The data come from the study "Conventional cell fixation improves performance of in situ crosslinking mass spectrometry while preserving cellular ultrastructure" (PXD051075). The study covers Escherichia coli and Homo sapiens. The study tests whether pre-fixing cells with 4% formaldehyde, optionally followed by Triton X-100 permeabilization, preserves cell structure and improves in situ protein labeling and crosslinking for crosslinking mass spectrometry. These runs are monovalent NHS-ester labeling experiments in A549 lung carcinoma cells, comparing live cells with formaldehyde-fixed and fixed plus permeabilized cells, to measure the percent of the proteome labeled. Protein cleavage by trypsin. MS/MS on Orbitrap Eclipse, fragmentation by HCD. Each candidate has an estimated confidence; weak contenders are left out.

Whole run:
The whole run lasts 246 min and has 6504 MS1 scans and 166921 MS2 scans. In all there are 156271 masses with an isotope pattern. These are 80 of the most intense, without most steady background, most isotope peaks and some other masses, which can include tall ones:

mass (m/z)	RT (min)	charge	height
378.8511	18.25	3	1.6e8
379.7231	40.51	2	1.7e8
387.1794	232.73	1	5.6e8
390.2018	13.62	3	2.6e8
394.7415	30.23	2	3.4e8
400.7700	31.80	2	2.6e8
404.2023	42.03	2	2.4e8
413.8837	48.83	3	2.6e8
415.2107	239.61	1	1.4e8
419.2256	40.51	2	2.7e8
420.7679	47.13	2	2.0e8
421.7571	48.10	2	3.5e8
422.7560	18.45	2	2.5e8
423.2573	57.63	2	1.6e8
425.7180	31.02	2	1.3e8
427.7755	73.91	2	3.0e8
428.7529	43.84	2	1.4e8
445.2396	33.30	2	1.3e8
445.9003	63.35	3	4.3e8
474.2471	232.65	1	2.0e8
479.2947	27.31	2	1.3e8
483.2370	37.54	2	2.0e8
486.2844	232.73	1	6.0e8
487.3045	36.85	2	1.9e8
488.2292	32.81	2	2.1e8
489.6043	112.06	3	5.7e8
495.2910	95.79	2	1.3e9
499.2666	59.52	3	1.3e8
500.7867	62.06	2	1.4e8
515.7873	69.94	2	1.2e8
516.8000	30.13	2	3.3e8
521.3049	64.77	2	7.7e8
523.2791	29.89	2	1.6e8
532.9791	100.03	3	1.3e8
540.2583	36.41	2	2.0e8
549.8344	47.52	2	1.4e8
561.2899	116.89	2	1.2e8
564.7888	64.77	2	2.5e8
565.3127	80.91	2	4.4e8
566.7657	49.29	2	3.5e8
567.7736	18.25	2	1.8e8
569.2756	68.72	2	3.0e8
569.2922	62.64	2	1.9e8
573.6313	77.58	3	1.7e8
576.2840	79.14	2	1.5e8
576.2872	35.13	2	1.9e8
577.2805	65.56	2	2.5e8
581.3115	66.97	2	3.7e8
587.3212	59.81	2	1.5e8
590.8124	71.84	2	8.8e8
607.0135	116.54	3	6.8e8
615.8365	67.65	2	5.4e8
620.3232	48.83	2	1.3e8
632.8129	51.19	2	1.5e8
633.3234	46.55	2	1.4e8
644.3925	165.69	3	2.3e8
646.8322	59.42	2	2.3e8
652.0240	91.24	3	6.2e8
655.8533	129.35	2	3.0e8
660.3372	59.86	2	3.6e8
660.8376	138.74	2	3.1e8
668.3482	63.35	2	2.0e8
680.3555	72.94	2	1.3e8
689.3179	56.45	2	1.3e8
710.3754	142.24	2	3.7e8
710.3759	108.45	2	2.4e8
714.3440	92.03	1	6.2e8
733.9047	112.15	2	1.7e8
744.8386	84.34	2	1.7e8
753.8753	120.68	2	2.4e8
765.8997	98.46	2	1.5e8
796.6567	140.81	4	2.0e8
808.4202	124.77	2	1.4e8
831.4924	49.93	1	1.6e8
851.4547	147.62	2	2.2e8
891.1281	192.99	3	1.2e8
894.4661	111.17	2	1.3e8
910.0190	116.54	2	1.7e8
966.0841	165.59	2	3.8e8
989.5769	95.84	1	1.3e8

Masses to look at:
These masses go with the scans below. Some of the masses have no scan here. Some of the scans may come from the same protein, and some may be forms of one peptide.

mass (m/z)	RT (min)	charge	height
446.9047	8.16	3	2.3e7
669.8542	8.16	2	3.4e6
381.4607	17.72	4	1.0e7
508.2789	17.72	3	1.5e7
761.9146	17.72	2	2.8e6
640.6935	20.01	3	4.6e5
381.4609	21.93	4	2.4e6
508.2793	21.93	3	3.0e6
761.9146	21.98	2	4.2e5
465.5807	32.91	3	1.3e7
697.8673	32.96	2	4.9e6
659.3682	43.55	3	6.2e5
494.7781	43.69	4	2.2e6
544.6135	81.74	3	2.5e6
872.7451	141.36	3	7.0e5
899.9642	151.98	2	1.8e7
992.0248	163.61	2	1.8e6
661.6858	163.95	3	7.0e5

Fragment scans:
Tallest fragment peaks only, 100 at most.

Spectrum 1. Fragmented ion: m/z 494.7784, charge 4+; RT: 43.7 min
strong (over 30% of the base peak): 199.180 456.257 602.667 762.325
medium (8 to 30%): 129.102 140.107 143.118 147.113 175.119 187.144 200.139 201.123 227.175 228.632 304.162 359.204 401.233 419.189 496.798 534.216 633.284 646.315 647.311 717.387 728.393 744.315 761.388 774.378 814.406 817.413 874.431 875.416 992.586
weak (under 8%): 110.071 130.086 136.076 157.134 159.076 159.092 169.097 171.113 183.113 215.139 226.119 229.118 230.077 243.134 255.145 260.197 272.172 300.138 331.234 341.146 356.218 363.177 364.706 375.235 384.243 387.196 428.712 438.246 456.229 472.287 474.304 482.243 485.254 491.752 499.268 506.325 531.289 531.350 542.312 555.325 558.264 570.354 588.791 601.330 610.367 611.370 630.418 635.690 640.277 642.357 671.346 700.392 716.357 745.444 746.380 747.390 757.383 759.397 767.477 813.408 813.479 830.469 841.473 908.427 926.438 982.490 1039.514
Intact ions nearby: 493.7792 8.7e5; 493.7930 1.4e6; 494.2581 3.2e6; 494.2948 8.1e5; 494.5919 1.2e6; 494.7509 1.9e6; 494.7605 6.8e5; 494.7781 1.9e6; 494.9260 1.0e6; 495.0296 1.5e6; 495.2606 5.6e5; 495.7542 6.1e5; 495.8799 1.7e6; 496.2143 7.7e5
Hits:
  AVAREESGK[Propionyl]PGAHVTVK[Propionyl]K | very low
Source protein: Heterogeneous nuclear ribonucleoproteins A2/B1 (HNRNPA2B1, P22626), if the peptide is right
Peak labels:
147.113 → y1
331.234 → y2
531.350 → y4
630.418 → y5
767.477 → y6
384.243 → y6 2+
992.586 → y9
496.798 → y9 2+
602.667 → y16 3+
635.690 → y17 3+
171.113 → b2
129.102 → y1-H2O
130.086 → y1-NH3
375.235 → y6-H2O 2+
255.145 → b5-H2O 2+
143.118 → a2
110.071 → H immonium

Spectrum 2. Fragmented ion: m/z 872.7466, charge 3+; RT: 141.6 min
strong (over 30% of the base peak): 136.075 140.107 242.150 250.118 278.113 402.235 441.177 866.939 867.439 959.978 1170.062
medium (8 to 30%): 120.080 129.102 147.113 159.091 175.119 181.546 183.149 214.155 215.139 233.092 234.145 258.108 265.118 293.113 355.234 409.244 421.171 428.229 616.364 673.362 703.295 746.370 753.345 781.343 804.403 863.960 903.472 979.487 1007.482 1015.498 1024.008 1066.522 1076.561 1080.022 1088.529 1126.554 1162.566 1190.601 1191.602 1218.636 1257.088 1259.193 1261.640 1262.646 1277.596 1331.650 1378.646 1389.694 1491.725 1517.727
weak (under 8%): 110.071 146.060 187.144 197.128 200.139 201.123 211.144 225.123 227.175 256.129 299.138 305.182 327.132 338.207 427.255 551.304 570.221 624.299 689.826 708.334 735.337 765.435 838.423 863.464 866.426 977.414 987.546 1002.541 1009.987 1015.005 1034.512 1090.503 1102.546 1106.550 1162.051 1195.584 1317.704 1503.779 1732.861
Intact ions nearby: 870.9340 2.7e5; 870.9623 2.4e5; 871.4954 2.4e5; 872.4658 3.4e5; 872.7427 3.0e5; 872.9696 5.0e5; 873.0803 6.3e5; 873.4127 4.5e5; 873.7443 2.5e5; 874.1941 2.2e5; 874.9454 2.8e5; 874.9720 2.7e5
Hits:
  NYYEQWGK[Propionyl]LTDC[Carbamidomethyl]VVMRDPASK | high
Source protein: Heterogeneous nuclear ribonucleoproteins A2/B1 (HNRNPA2B1, P22626)
Peak labels:
147.113 → y1
234.145 → y2
305.182 → y3
402.235 → y4
673.362 → y6
804.403 → y7
903.472 → y8
1002.541 → y9
1162.566 → y10
1277.596 → y11
1378.646 → y12
689.826 → y12 2+
1491.725 → y13
746.370 → y13 2+
838.423 → y14 2+
1732.861 → y15
866.939 → y15 2+
959.978 → y16 2+
1024.008 → y17 2+
1088.529 → y18 2+
1170.062 → y19 2+
278.113 → b2
441.177 → b3
570.221 → b4
129.102 → y1-H2O
1015.005 → y17-H2O 2+
1015.498 → y17-NH3 2+
1080.022 → y18-NH3 2+
250.118 → a2
187.144 → internal LT-CO
197.128 → internal LT-H2O
214.155 → internal GK[Propionyl]-CO
215.139 → internal LT
242.150 → internal GK[Propionyl]
256.129 → internal PAS
258.108 → internal EQ
265.118 → internal YE-CO
293.113 → internal YE
299.138 → internal YY-CO
327.132 → internal YY
355.234 → internal GK[Propionyl]L
421.171 → internal YEQ
428.229 → internal WGK[Propionyl]
136.075 → Y immonium
159.091 → W immonium
867.439 → y15 2+ iso1

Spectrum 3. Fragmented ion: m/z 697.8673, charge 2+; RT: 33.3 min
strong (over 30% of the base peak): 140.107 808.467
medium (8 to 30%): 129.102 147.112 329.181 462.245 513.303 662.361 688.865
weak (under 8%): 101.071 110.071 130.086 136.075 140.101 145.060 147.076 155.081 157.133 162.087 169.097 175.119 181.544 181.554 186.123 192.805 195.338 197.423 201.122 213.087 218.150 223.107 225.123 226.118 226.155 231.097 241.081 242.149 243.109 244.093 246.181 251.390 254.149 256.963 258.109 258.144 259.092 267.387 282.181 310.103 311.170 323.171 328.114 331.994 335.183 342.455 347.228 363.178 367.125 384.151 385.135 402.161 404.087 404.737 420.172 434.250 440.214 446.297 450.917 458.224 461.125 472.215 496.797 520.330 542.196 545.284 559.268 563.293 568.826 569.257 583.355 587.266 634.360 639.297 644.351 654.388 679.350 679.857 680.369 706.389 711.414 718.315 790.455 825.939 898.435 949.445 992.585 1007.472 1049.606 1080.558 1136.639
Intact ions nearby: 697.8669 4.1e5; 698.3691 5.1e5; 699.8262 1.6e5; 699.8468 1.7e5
Hits:
  EESGK[Propionyl]PGAHVTVK | high
Source protein: Heterogeneous nuclear ribonucleoproteins A2/B1 (HNRNPA2B1, P22626)
Peak labels:
147.112 → y1
246.181 → y2
347.228 → y3
446.297 → y4
583.355 → y5
654.388 → y6
711.414 → y7
808.467 → y8
404.737 → y8 2+
992.585 → y9
496.797 → y9 2+
1049.606 → y10
1136.639 → y11
568.826 → y11 2+
259.092 → b2
587.266 → b5
129.102 → y1-H2O
130.086 → y1-NH3
790.455 → y8-H2O
241.081 → b2-H2O
328.114 → b3-H2O
385.135 → b4-H2O
569.257 → b5-H2O
231.097 → a2
559.268 → a5
688.865 → precursor-H2O 2+
145.060 → internal SG
155.081 → internal PG
201.122 → internal VT
226.118 → internal PGA
242.149 → internal GK[Propionyl]
282.181 → internal K[Propionyl]P
311.170 → internal SGK[Propionyl]-H2O
329.181 → internal SGK[Propionyl]
363.178 → internal PGAH
458.224 → internal ESGK[Propionyl]
462.245 → internal PGAHV
563.293 → internal PGAHVT
110.071 → H immonium

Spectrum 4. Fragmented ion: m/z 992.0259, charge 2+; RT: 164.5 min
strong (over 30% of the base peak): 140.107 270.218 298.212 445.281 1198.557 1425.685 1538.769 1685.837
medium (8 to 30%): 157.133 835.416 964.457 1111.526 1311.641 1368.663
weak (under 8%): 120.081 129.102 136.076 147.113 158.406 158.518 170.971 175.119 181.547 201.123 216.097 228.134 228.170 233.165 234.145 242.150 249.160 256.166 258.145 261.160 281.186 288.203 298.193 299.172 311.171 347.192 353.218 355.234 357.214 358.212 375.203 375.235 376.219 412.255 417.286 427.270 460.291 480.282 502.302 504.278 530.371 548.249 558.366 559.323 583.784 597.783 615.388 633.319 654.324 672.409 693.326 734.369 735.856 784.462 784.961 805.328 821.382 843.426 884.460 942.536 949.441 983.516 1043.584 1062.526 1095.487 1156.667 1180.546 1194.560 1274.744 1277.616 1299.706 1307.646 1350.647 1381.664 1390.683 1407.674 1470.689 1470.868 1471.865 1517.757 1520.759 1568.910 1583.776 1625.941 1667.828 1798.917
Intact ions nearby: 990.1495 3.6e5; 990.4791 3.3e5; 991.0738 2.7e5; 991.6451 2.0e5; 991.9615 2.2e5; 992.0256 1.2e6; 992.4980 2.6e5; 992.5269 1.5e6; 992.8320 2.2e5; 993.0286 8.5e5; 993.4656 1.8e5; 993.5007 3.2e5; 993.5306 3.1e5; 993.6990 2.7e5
Hits:
  K[Propionyl]LFIGGLSFETTEESLR | high
Source protein: Heterogeneous nuclear ribonucleoproteins A2/B1 (HNRNPA2B1, P22626)
Peak labels:
175.119 → y1
288.203 → y2
375.235 → y3
504.278 → y4
633.319 → y5
734.369 → y6
835.416 → y7
964.457 → y8
1111.526 → y9
1198.557 → y10
1311.641 → y11
1368.663 → y12
1425.685 → y13
1538.769 → y14
1685.837 → y15
843.426 → y15 2+
1798.917 → y16
298.212 → b2
445.281 → b3
558.366 → b4
615.388 → b5
672.409 → b6
358.212 → y3-NH3
1180.546 → y10-H2O
1350.647 → y12-H2O
1407.674 → y13-H2O
1520.759 → y14-H2O
1667.828 → y15-H2O
281.186 → b2-NH3
427.270 → b3-H2O
157.133 → a1
270.218 → a2
417.286 → a3
530.371 → a4
983.516 → precursor-NH3 2+
201.123 → internal LS
228.134 → internal IGG
233.165 → internal LF-CO
258.145 → internal GLS
261.160 → internal LF
375.203 → internal FIGG
120.081 → F immonium

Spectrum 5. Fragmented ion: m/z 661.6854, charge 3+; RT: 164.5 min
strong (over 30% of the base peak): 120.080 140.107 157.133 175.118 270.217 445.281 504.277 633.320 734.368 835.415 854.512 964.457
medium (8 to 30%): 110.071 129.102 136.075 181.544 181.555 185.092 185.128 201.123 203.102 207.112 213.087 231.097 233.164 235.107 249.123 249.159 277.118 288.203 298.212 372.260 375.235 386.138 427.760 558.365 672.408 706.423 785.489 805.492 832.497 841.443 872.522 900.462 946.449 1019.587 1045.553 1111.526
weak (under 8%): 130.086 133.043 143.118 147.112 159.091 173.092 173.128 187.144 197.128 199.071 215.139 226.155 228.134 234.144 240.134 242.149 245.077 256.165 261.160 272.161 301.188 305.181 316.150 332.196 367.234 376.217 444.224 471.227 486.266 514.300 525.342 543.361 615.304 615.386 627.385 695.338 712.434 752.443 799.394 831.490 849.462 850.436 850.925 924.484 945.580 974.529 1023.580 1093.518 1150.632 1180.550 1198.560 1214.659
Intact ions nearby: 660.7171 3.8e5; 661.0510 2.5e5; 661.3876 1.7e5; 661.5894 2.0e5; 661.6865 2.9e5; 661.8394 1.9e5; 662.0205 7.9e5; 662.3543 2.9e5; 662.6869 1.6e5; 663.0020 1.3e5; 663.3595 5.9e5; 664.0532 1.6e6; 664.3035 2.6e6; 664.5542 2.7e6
The same neutral mass as scan 4, at another charge and at about the same time. Shared peaks include that scan's y3, y4, y5, y6, y7, y8, y9 and y10.
Hits:
  K[Propionyl]LFIGGLSFETTEESLR | moderate
  [Propionyl]-KLFIGGLSFETTEESLR | very low
The fragments leave the site open.
Source protein: Heterogeneous nuclear ribonucleoproteins A2/B1 (HNRNPA2B1, P22626)
Peak labels, taking the likeliest candidate:
175.118 → y1
288.203 → y2
375.235 → y3
504.277 → y4
633.320 → y5
734.368 → y6
835.415 → y7
964.457 → y8
1111.526 → y9
1198.560 → y10
298.212 → b2
445.281 → b3
558.365 → b4
615.386 → b5
672.408 → b6
785.489 → b7
872.522 → b8
1019.587 → b9
486.266 → y4-H2O
615.304 → y5-H2O
946.449 → y8-H2O
1093.518 → y9-H2O
1180.550 → y10-H2O
854.512 → b8-H2O
427.760 → b8-H2O 2+
157.133 → a1
270.217 → a2
173.128 → internal LS-CO
185.092 → internal TT-H2O
201.123 → internal LS
203.102 → internal TT
207.112 → internal SF-CO
213.087 → internal ET-H2O
228.134 → internal IGG
231.097 → internal ET
233.164 → internal LF-CO
235.107 → internal SF
249.123 → internal FE-CO
261.160 → internal LF
277.118 → internal FE
120.080 → F immonium

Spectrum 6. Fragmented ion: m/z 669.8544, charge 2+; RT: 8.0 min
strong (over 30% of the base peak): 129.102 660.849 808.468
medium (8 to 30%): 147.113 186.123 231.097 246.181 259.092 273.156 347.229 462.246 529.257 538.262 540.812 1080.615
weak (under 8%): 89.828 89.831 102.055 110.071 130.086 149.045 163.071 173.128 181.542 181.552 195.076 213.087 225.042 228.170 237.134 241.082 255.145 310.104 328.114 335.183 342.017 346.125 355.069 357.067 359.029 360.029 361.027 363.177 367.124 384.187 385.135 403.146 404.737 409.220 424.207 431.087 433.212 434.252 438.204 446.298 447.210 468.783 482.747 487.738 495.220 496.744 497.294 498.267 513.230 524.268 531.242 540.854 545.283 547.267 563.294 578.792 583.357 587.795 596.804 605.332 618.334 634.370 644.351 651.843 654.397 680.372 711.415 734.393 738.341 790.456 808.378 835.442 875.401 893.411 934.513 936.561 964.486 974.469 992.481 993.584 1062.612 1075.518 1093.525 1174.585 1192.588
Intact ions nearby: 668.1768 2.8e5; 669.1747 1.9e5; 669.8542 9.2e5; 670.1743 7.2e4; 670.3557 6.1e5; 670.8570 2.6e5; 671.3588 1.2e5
Against scan 3, the neutral mass is about 56.03 Da lighter. The peaks in common include scan 3's y2, y3, y4, y5, y6, y7, y8 and y8 2+. Moved by the same mass, divided by the ion's charge: that scan's b5 to 531.242, y9 to 936.561, y9 2+ to 468.783, y10 to 993.584, y11 to 1080.615.
Hits:
  EESGKPGAHVTVK | very high
Source protein: Heterogeneous nuclear ribonucleoproteins A2/B1 (HNRNPA2B1, P22626)
Peak labels:
147.113 → y1
246.181 → y2
347.229 → y3
446.298 → y4
583.357 → y5
654.397 → y6
711.415 → y7
808.468 → y8
404.737 → y8 2+
936.561 → y9
468.783 → y9 2+
993.584 → y10
497.294 → y10 2+
1080.615 → y11
540.812 → y11 2+
605.332 → y12 2+
259.092 → b2
346.125 → b3
403.146 → b4
531.242 → b5
893.411 → b9
447.210 → b9 2+
992.481 → b10
496.744 → b10 2+
1093.525 → b11
547.267 → b11 2+
1192.588 → b12
596.804 → b12 2+
129.102 → y1-H2O
130.086 → y1-NH3
228.170 → y2-H2O
790.456 → y8-H2O
1062.612 → y11-H2O
241.082 → b2-H2O
328.114 → b3-H2O
385.135 → b4-H2O
513.230 → b5-H2O
738.341 → b8-H2O
875.401 → b9-H2O
438.204 → b9-H2O 2+
974.469 → b10-H2O
487.738 → b10-H2O 2+
1075.518 → b11-H2O
538.262 → b11-H2O 2+
1174.585 → b12-H2O
587.795 → b12-H2O 2+
102.055 → a1
231.097 → a2
964.486 → a10
660.849 → precursor-H2O 2+
186.123 → internal GK
237.134 → internal HV
255.145 → internal SGK-H2O
273.156 → internal SGK
363.177 → internal PGAH
409.220 → internal AHVT
462.246 → internal PGAHV
563.294 → internal PGAHVT
110.071 → H immonium

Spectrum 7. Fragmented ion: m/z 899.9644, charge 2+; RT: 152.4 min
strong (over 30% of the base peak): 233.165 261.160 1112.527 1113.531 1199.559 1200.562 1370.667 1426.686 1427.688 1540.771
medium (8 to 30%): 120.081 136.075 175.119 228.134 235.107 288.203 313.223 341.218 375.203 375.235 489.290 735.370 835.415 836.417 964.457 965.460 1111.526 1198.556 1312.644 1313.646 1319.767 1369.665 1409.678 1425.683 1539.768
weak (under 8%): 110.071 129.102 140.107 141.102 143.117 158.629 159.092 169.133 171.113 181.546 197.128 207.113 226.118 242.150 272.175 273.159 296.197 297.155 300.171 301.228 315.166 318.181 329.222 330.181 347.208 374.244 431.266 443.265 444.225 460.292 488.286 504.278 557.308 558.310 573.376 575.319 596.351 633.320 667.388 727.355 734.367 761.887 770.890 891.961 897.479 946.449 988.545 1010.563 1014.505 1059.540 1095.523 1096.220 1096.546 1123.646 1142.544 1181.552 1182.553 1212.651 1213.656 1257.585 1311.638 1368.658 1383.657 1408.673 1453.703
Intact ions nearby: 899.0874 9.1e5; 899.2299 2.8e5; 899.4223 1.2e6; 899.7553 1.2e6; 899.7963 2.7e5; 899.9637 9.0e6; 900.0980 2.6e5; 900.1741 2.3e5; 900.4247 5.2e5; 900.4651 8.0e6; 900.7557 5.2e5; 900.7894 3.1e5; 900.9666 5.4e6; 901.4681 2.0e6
Compared with scan 4, the neutral mass is about 184.12 Da lighter. The peaks in common include that scan's y6, y7, y8, y9, y10, y11, y12 and y13. Moved by the same mass: that scan's b3 to 261.160 (b2 here), b4 to 374.244 (b3 here), b5 to 431.266 (b4 here), b6 to 488.286 (b5 here).
Hits:
  LFIGGLSFETTEESLR | very high
Source protein: Heterogeneous nuclear ribonucleoproteins A2/B1 (HNRNPA2B1, P22626)
Peak labels:
175.119 → y1
288.203 → y2
375.235 → y3
504.278 → y4
633.320 → y5
734.367 → y6
835.415 → y7
964.457 → y8
1111.526 → y9
1198.556 → y10
1311.638 → y11
1368.658 → y12
1425.683 → y13
261.160 → b2
374.244 → b3
431.266 → b4
488.286 → b5
946.449 → y8-H2O
233.165 → a2
460.292 → a5
228.134 → internal IGG
315.166 → internal GGLS
318.181 → internal FIG
341.218 → internal IGGL
375.203 → internal FIGG
120.081 → F immonium

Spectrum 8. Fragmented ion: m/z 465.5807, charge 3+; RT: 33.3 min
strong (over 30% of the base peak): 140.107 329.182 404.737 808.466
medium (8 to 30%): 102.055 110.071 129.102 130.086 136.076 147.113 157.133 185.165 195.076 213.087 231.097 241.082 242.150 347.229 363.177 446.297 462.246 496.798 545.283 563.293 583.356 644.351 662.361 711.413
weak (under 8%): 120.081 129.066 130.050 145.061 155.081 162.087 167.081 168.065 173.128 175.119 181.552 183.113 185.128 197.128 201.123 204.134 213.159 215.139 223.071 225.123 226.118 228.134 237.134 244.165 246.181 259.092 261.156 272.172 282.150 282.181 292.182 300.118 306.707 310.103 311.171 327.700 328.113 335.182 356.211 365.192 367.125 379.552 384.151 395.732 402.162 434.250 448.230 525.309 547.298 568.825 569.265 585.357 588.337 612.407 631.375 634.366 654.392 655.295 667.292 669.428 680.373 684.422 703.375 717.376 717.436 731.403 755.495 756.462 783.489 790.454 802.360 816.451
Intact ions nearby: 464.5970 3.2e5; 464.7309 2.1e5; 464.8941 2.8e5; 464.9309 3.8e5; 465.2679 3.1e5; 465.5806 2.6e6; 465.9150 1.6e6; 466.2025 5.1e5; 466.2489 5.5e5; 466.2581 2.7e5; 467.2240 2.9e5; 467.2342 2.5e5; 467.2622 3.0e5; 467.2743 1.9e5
The same neutral mass as scan 3, at another charge and at about the same time. Shared peaks include scan 3's y4, y5, y6, y7, y8, y8 2+, y9 2+ and y11 2+.
Hits:
  EESGK[Propionyl]PGAHVTVK | high
Source protein: Heterogeneous nuclear ribonucleoproteins A2/B1 (HNRNPA2B1, P22626)
Peak labels:
147.113 → y1
246.181 → y2
347.229 → y3
446.297 → y4
583.356 → y5
292.182 → y5 2+
654.392 → y6
327.700 → y6 2+
711.413 → y7
356.211 → y7 2+
808.466 → y8
404.737 → y8 2+
496.798 → y9 2+
525.309 → y10 2+
568.825 → y11 2+
379.552 → y11 3+
259.092 → b2
129.102 → y1-H2O
130.086 → y1-NH3
215.139 → y4-NH3 2+
790.454 → y8-H2O
395.732 → y8-H2O 2+
241.082 → b2-H2O
328.113 → b3-H2O
667.292 → b6-NH3
102.055 → a1
231.097 → a2
129.066 → internal GA
145.061 → internal SG
155.081 → internal PG
173.128 → internal VT-CO
183.113 → internal VT-H2O
201.123 → internal VT
226.118 → internal PGA
237.134 → internal HV
242.150 → internal GK[Propionyl]
282.181 → internal K[Propionyl]P
311.171 → internal SGK[Propionyl]-H2O
329.182 → internal SGK[Propionyl]
363.177 → internal PGAH
365.192 → internal GAHV
462.246 → internal PGAHV
563.293 → internal PGAHVT
110.071 → H immonium

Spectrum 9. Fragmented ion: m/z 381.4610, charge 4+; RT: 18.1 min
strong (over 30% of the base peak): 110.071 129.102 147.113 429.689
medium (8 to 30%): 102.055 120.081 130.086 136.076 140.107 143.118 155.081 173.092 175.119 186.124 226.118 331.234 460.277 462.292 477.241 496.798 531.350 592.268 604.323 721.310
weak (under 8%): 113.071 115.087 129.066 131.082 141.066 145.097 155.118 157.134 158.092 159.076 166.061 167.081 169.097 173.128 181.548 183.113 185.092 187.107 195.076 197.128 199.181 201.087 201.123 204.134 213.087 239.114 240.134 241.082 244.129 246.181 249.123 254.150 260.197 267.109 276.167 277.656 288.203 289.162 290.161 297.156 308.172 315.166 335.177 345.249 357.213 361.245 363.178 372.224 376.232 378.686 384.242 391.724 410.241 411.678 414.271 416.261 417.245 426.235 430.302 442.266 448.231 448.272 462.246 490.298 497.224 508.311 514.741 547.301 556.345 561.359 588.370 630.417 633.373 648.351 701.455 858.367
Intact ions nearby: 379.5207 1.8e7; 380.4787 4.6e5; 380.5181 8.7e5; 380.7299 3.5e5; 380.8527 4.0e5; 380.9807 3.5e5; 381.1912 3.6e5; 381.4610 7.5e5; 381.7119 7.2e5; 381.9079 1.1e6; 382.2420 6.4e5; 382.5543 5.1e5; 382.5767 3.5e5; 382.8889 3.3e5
Relative to scan 6, the neutral mass is about 184.12 Da heavier. The peaks in common include scan 6's y1. Moved by the same mass, divided by the ion's charge: scan 6's y2 to 430.302 (y3 here), y3 to 531.350 (y4 here), y4 to 630.417 (y5 here), y8 2+ to 496.798 (y9 2+ here).
Hits:
  EESGKPGAHVTVK[Propionyl]K | high
Source protein: Heterogeneous nuclear ribonucleoproteins A2/B1 (HNRNPA2B1, P22626)
Peak labels:
147.113 → y1
331.234 → y2
430.302 → y3
531.350 → y4
630.417 → y5
384.242 → y6 2+
448.272 → y8 2+
496.798 → y9 2+
129.102 → y1-H2O
130.086 → y1-NH3
241.082 → b2-H2O
102.055 → a1
226.118 → internal PGA
308.172 → internal AHV
363.178 → internal PGAH
462.246 → internal PGAHV
110.071 → H immonium

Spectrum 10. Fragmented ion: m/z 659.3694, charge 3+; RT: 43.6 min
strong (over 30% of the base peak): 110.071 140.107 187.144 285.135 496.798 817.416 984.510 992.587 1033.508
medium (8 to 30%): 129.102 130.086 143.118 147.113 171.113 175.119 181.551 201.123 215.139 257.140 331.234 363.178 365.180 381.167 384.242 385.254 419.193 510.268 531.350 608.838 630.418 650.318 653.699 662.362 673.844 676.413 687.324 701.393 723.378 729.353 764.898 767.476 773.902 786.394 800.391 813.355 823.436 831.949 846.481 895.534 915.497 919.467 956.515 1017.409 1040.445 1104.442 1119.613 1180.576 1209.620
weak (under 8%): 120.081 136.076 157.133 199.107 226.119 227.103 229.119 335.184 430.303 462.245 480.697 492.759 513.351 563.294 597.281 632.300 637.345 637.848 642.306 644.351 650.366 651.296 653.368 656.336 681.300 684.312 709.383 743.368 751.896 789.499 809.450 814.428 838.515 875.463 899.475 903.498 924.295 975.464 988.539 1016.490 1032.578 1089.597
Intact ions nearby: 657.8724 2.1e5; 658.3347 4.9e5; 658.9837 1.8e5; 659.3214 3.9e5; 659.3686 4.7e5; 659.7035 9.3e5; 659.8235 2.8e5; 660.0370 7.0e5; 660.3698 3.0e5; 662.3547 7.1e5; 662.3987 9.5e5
Compared with scan 9, the neutral mass is about 453.27 Da heavier. Recurring here: scan 9's y1, y2, y3, y4, y5, y6 2+ and y9 2+.
Hits:
  AVAREESGK[Propionyl]PGAHVTVK[Propionyl]K | high
Source protein: Heterogeneous nuclear ribonucleoproteins A2/B1 (HNRNPA2B1, P22626)
Peak labels:
147.113 → y1
331.234 → y2
430.303 → y3
531.350 → y4
630.418 → y5
767.476 → y6
384.242 → y6 2+
838.515 → y7
895.534 → y8
992.587 → y9
496.798 → y9 2+
903.498 → y16 2+
171.113 → b2
656.336 → b6
743.368 → b7
800.391 → b8
984.510 → b9
492.759 → b9 2+
1209.620 → b12
673.844 → b13 2+
723.378 → b14 2+
773.902 → b15 2+
823.436 → b16 2+
915.497 → b17 2+
129.102 → y1-H2O
130.086 → y1-NH3
510.268 → b5-NH3
764.898 → b15-H2O 2+
814.428 → b16-H2O 2+
143.118 → a2
956.515 → a9
653.368 → precursor-H2O 3+
653.699 → precursor-NH3 3+
226.119 → internal PGA
363.178 → internal PGAH
462.245 → internal PGAHV
563.294 → internal PGAHVT
110.071 → H immonium

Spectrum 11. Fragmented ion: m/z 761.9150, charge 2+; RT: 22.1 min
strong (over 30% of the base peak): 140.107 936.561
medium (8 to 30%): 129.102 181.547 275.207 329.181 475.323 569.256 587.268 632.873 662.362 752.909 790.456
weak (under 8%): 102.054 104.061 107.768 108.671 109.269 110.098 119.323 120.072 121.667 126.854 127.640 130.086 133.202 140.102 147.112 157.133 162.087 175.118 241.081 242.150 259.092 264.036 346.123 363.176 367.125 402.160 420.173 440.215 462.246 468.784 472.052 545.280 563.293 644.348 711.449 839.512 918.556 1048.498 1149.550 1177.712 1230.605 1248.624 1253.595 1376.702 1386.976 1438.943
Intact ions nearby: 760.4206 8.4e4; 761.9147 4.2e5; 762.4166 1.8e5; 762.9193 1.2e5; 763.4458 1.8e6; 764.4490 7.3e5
Against scan 8, this peptide measures about 128.10 Da heavier. The peaks in common include scan 8's b2 and y1. Moved by the same mass, divided by the ion's charge: that scan's y3 to 475.323 (y4 here), y5 to 711.449 (y6 here), y7 to 839.512 (y8 here), y8 to 936.561 (y9 here), y8 2+ to 468.784 (y9 2+ here).
Hits:
  EESGK[Propionyl]PGAHVTVKK | high
Source protein: Heterogeneous nuclear ribonucleoproteins A2/B1 (HNRNPA2B1, P22626)
Peak labels:
147.112 → y1
275.207 → y2
475.323 → y4
711.449 → y6
839.512 → y8
936.561 → y9
468.784 → y9 2+
1177.712 → y11
632.873 → y12 2+
259.092 → b2
346.123 → b3
587.268 → b5
1048.498 → b10
1149.550 → b11
1248.624 → b12
1376.702 → b13
129.102 → y1-H2O
130.086 → y1-NH3
918.556 → y9-H2O
241.081 → b2-H2O
569.256 → b5-H2O
1230.605 → b12-H2O
102.054 → a1
752.909 → precursor-H2O 2+
242.150 → internal GK[Propionyl]
329.181 → internal SGK[Propionyl]
363.176 → internal PGAH
462.246 → internal PGAHV
563.293 → internal PGAHVT

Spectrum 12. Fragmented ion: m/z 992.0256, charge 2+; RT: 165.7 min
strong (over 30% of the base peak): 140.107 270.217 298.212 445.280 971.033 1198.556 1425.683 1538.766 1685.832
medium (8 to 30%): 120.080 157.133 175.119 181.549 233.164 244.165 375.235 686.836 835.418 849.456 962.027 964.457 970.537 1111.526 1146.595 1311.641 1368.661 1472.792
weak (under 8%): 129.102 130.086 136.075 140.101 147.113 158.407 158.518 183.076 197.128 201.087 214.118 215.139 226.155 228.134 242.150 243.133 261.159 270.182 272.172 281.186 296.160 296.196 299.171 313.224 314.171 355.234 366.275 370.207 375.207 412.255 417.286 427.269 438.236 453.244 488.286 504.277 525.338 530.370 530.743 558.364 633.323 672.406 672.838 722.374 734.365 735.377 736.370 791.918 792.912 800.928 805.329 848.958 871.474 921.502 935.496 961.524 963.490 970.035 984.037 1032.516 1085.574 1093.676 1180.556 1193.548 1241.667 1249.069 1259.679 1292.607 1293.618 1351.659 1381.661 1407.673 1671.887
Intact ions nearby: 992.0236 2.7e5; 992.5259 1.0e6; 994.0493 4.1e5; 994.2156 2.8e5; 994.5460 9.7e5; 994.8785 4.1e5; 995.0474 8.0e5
Same precursor as scan 4. Recurring here: that scan's y8, y9, y10, y11, y12, y13, y14 and y15.
Hits:
  K[Propionyl]LFIGGLSFETTEESLR | high
Source protein: Heterogeneous nuclear ribonucleoproteins A2/B1 (HNRNPA2B1, P22626)
Peak labels:
175.119 → y1
375.235 → y3
504.277 → y4
633.323 → y5
734.365 → y6
835.418 → y7
964.457 → y8
1111.526 → y9
1198.556 → y10
1311.641 → y11
1368.661 → y12
1425.683 → y13
1538.766 → y14
1685.832 → y15
298.212 → b2
445.280 → b3
558.364 → b4
672.406 → b6
1180.556 → y10-H2O
1407.673 → y13-H2O
281.186 → b2-NH3
427.269 → b3-H2O
157.133 → a1
270.217 → a2
417.286 → a3
530.370 → a4
228.134 → internal IGG
233.164 → internal LF-CO
261.159 → internal LF
120.080 → F immonium

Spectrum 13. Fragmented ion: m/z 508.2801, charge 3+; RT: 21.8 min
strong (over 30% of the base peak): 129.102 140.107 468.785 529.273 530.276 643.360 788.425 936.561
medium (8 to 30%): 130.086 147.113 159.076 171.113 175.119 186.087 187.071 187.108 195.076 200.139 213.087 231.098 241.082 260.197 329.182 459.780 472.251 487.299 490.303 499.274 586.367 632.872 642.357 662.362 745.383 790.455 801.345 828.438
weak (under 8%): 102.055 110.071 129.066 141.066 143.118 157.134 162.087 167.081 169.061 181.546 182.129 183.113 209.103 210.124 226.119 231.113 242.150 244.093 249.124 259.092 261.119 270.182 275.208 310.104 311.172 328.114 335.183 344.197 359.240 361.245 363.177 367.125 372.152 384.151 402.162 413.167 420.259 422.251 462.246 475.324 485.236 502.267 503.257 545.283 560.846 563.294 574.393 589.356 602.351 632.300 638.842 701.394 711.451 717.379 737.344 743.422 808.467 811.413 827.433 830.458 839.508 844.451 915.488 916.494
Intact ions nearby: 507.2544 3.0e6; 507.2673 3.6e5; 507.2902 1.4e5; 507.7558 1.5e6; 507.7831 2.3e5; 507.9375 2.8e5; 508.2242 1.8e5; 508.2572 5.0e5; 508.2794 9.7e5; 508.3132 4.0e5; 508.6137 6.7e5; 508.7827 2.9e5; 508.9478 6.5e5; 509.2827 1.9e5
Same neutral mass as scan 11, in a different charge state and at about the same time. Recurring here: scan 11's y1, y2, y4, y6, y8, y9, y9 2+ and y12 2+.
Hits:
  EESGK[Propionyl]PGAHVTVKK | high
Source protein: Heterogeneous nuclear ribonucleoproteins A2/B1 (HNRNPA2B1, P22626)
Peak labels:
147.113 → y1
275.208 → y2
475.324 → y4
574.393 → y5
711.451 → y6
839.508 → y8
420.259 → y8 2+
936.561 → y9
468.785 → y9 2+
560.846 → y10 2+
589.356 → y11 2+
632.872 → y12 2+
422.251 → y12 3+
259.092 → b2
129.102 → y1-H2O
130.086 → y1-NH3
459.780 → y9-H2O 2+
241.082 → b2-H2O
328.114 → b3-H2O
102.055 → a1
231.098 → a2
226.119 → internal PGA
311.172 → internal SGK[Propionyl]-H2O
329.182 → internal SGK[Propionyl]
363.177 → internal PGAH
462.246 → internal PGAHV
563.294 → internal PGAHVT
110.071 → H immonium

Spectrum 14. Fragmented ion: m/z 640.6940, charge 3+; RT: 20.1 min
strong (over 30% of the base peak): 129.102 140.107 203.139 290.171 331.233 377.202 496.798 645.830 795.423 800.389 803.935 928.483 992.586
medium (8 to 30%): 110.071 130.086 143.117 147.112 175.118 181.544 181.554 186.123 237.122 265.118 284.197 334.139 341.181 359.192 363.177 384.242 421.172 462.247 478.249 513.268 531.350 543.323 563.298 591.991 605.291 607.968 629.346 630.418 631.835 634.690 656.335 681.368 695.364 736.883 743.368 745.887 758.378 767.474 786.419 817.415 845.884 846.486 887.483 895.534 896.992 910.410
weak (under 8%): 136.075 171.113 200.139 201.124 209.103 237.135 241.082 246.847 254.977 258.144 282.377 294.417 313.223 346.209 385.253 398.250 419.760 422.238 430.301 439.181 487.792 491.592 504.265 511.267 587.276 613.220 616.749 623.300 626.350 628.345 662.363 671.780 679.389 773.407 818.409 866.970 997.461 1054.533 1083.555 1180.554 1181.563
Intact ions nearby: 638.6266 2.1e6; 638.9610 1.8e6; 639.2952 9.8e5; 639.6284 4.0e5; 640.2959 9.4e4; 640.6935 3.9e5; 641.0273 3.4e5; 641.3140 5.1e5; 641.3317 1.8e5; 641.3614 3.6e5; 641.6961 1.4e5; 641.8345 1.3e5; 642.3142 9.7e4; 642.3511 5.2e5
Against scan 10, this peptide measures about 56.03 Da lighter. Shared peaks include scan 10's y3, y4, y5, y6, y6 2+, y8, y9 and y9 2+. Shifted by that mass, divided by the ion's charge: scan 10's b9 to 928.483, b13 2+ to 645.830, b14 2+ to 695.364, b15 2+ to 745.887, b16 2+ to 795.423.
Hits:
  AVAREESGKPGAHVTVK[Propionyl]K | high
Source protein: Heterogeneous nuclear ribonucleoproteins A2/B1 (HNRNPA2B1, P22626)
Peak labels:
147.112 → y1
331.233 → y2
430.301 → y3
531.350 → y4
630.418 → y5
767.474 → y6
384.242 → y6 2+
419.760 → y7 2+
895.534 → y8
992.586 → y9
496.798 → y9 2+
171.113 → b2
398.250 → b4
656.335 → b6
743.368 → b7
800.389 → b8
928.483 → b9
513.268 → b10 2+
645.830 → b13 2+
695.364 → b14 2+
745.887 → b15 2+
795.423 → b16 2+
887.483 → b17 2+
129.102 → y1-H2O
130.086 → y1-NH3
313.223 → y2-H2O
487.792 → y9-H2O 2+
866.970 → y16-NH3 2+
504.265 → b10-H2O 2+
736.883 → b15-H2O 2+
786.419 → b16-H2O 2+
143.117 → a2
628.345 → a6
634.690 → precursor-H2O 3+
186.123 → internal GK
201.124 → internal VT
209.103 → internal AH
237.135 → internal HV
284.197 → internal VK[Propionyl]
363.177 → internal PGAH
462.247 → internal PGAHV
110.071 → H immonium

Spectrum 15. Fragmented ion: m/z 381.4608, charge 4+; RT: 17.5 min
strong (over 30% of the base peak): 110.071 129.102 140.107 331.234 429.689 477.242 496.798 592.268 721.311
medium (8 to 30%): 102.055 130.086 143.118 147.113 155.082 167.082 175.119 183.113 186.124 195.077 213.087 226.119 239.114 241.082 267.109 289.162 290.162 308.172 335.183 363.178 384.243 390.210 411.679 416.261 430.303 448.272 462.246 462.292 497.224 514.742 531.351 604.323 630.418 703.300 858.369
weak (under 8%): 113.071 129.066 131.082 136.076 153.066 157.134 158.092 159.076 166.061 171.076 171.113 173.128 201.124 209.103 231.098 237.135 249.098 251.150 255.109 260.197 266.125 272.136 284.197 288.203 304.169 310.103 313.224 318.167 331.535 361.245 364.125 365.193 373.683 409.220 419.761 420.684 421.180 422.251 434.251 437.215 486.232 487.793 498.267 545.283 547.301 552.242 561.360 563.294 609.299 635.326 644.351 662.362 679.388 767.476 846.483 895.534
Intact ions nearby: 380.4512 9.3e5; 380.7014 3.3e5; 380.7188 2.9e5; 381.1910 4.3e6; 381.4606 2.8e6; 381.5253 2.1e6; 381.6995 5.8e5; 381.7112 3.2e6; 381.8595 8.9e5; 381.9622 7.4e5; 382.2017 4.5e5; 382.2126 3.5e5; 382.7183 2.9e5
Same precursor as scan 9. The peaks in common include scan 9's y1, y2, y3, y4, y5, y6 2+, y8 2+ and y9 2+.
Hits:
  EESGKPGAHVTVK[Propionyl]K | high
Source protein: Heterogeneous nuclear ribonucleoproteins A2/B1 (HNRNPA2B1, P22626)
Peak labels:
147.113 → y1
331.234 → y2
430.303 → y3
531.351 → y4
630.418 → y5
767.476 → y6
384.243 → y6 2+
419.761 → y7 2+
895.534 → y8
448.272 → y8 2+
496.798 → y9 2+
331.535 → y9 3+
422.251 → y12 3+
266.125 → b5 2+
129.102 → y1-H2O
130.086 → y1-NH3
313.224 → y2-H2O
487.793 → y9-H2O 2+
241.082 → b2-H2O
102.055 → a1
231.098 → a2
226.119 → internal PGA
308.172 → internal AHV
363.178 → internal PGAH
365.193 → internal GAHV
409.220 → internal AHVT
462.246 → internal PGAHV
563.294 → internal PGAHVT
110.071 → H immonium

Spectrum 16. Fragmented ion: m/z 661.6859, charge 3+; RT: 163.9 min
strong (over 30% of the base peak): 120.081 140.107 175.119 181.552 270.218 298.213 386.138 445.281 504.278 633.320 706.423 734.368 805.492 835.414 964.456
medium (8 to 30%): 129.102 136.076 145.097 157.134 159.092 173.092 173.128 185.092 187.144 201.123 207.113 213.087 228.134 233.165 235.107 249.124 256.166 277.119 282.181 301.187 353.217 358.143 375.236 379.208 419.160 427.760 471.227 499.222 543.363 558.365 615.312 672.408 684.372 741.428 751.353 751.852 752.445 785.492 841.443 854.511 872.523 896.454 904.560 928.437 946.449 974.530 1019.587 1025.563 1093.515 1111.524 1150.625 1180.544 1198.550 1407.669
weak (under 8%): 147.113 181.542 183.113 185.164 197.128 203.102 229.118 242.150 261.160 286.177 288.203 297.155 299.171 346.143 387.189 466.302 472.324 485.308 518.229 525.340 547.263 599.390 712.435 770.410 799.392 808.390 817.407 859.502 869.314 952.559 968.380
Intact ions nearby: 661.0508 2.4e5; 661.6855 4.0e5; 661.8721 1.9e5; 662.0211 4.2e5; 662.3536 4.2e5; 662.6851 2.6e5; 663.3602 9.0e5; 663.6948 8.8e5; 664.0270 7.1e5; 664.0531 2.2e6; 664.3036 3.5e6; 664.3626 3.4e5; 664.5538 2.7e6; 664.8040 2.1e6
The same neutral mass as scan 12, in a different charge state, but 2 min earlier. Recurring here: scan 12's y3, y4, y5, y6, y7, y8, y9 and y10.
Hits:
  K[Propionyl]LFIGGLSFETTEESLR | moderate
Source protein: Heterogeneous nuclear ribonucleoproteins A2/B1 (HNRNPA2B1, P22626), if the peptide is right
Peak labels:
175.119 → y1
288.203 → y2
375.236 → y3
504.278 → y4
633.320 → y5
734.368 → y6
835.414 → y7
964.456 → y8
1111.524 → y9
1198.550 → y10
298.213 → b2
445.281 → b3
558.365 → b4
672.408 → b6
785.492 → b7
872.523 → b8
1019.587 → b9
615.312 → y5-H2O
817.407 → y7-H2O
946.449 → y8-H2O
1093.515 → y9-H2O
547.263 → y9-H2O 2+
1180.544 → y10-H2O
1407.669 → y13-H2O
854.511 → b8-H2O
427.760 → b8-H2O 2+
896.454 → b16-NH3 2+
157.134 → a1
270.218 → a2
173.128 → internal LS-CO
183.113 → internal LS-H2O
185.092 → internal TT-H2O
201.123 → internal LS
203.102 → internal TT
207.113 → internal SF-CO
228.134 → internal IGG
233.165 → internal LF-CO
235.107 → internal SF
249.124 → internal FE-CO
261.160 → internal LF
277.119 → internal FE
120.081 → F immonium

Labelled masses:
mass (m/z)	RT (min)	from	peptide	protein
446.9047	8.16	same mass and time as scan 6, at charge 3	EESGKPGAHVTVK	HNRNPA2B1
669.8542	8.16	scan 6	EESGKPGAHVTVK	HNRNPA2B1
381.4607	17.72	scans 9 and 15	EESGKPGAHVTVK[Propionyl]K	HNRNPA2B1
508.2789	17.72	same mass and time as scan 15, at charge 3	EESGKPGAHVTVK[Propionyl]K	HNRNPA2B1
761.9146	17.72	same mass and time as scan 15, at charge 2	EESGKPGAHVTVK[Propionyl]K	HNRNPA2B1
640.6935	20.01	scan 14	AVAREESGKPGAHVTVK[Propionyl]K	HNRNPA2B1
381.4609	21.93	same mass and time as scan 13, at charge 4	EESGK[Propionyl]PGAHVTVKK	HNRNPA2B1
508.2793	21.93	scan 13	EESGK[Propionyl]PGAHVTVKK	HNRNPA2B1
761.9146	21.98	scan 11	EESGK[Propionyl]PGAHVTVKK	HNRNPA2B1
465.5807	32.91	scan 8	EESGK[Propionyl]PGAHVTVK	HNRNPA2B1
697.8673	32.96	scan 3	EESGK[Propionyl]PGAHVTVK	HNRNPA2B1
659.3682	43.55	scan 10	AVAREESGK[Propionyl]PGAHVTVK[Propionyl]K	HNRNPA2B1
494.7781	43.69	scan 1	AVAREESGK[Propionyl]PGAHVTVK[Propionyl]K (only a guess)	HNRNPA2B1, if the peptide is right
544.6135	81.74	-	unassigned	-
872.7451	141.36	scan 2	NYYEQWGK[Propionyl]LTDC[Carbamidomethyl]VVMRDPASK	HNRNPA2B1
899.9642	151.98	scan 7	LFIGGLSFETTEESLR	HNRNPA2B1
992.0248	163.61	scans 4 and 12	K[Propionyl]LFIGGLSFETTEESLR	HNRNPA2B1
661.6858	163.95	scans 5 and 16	K[Propionyl]LFIGGLSFETTEESLR (uncertain)	HNRNPA2B1, if the peptide is right

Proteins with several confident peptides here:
- Scans 2, 3, 4, 5, 6, 7, 8, 9, 10, 11, 12, 13, 14 and 15: 6 peptides of Heterogeneous nuclear ribonucleoproteins A2/B1 (HNRNPA2B1, P22626). These scans cover residues 22-59 and 96-113 of its 353 residues. Scans 1 and 16 may belong here too.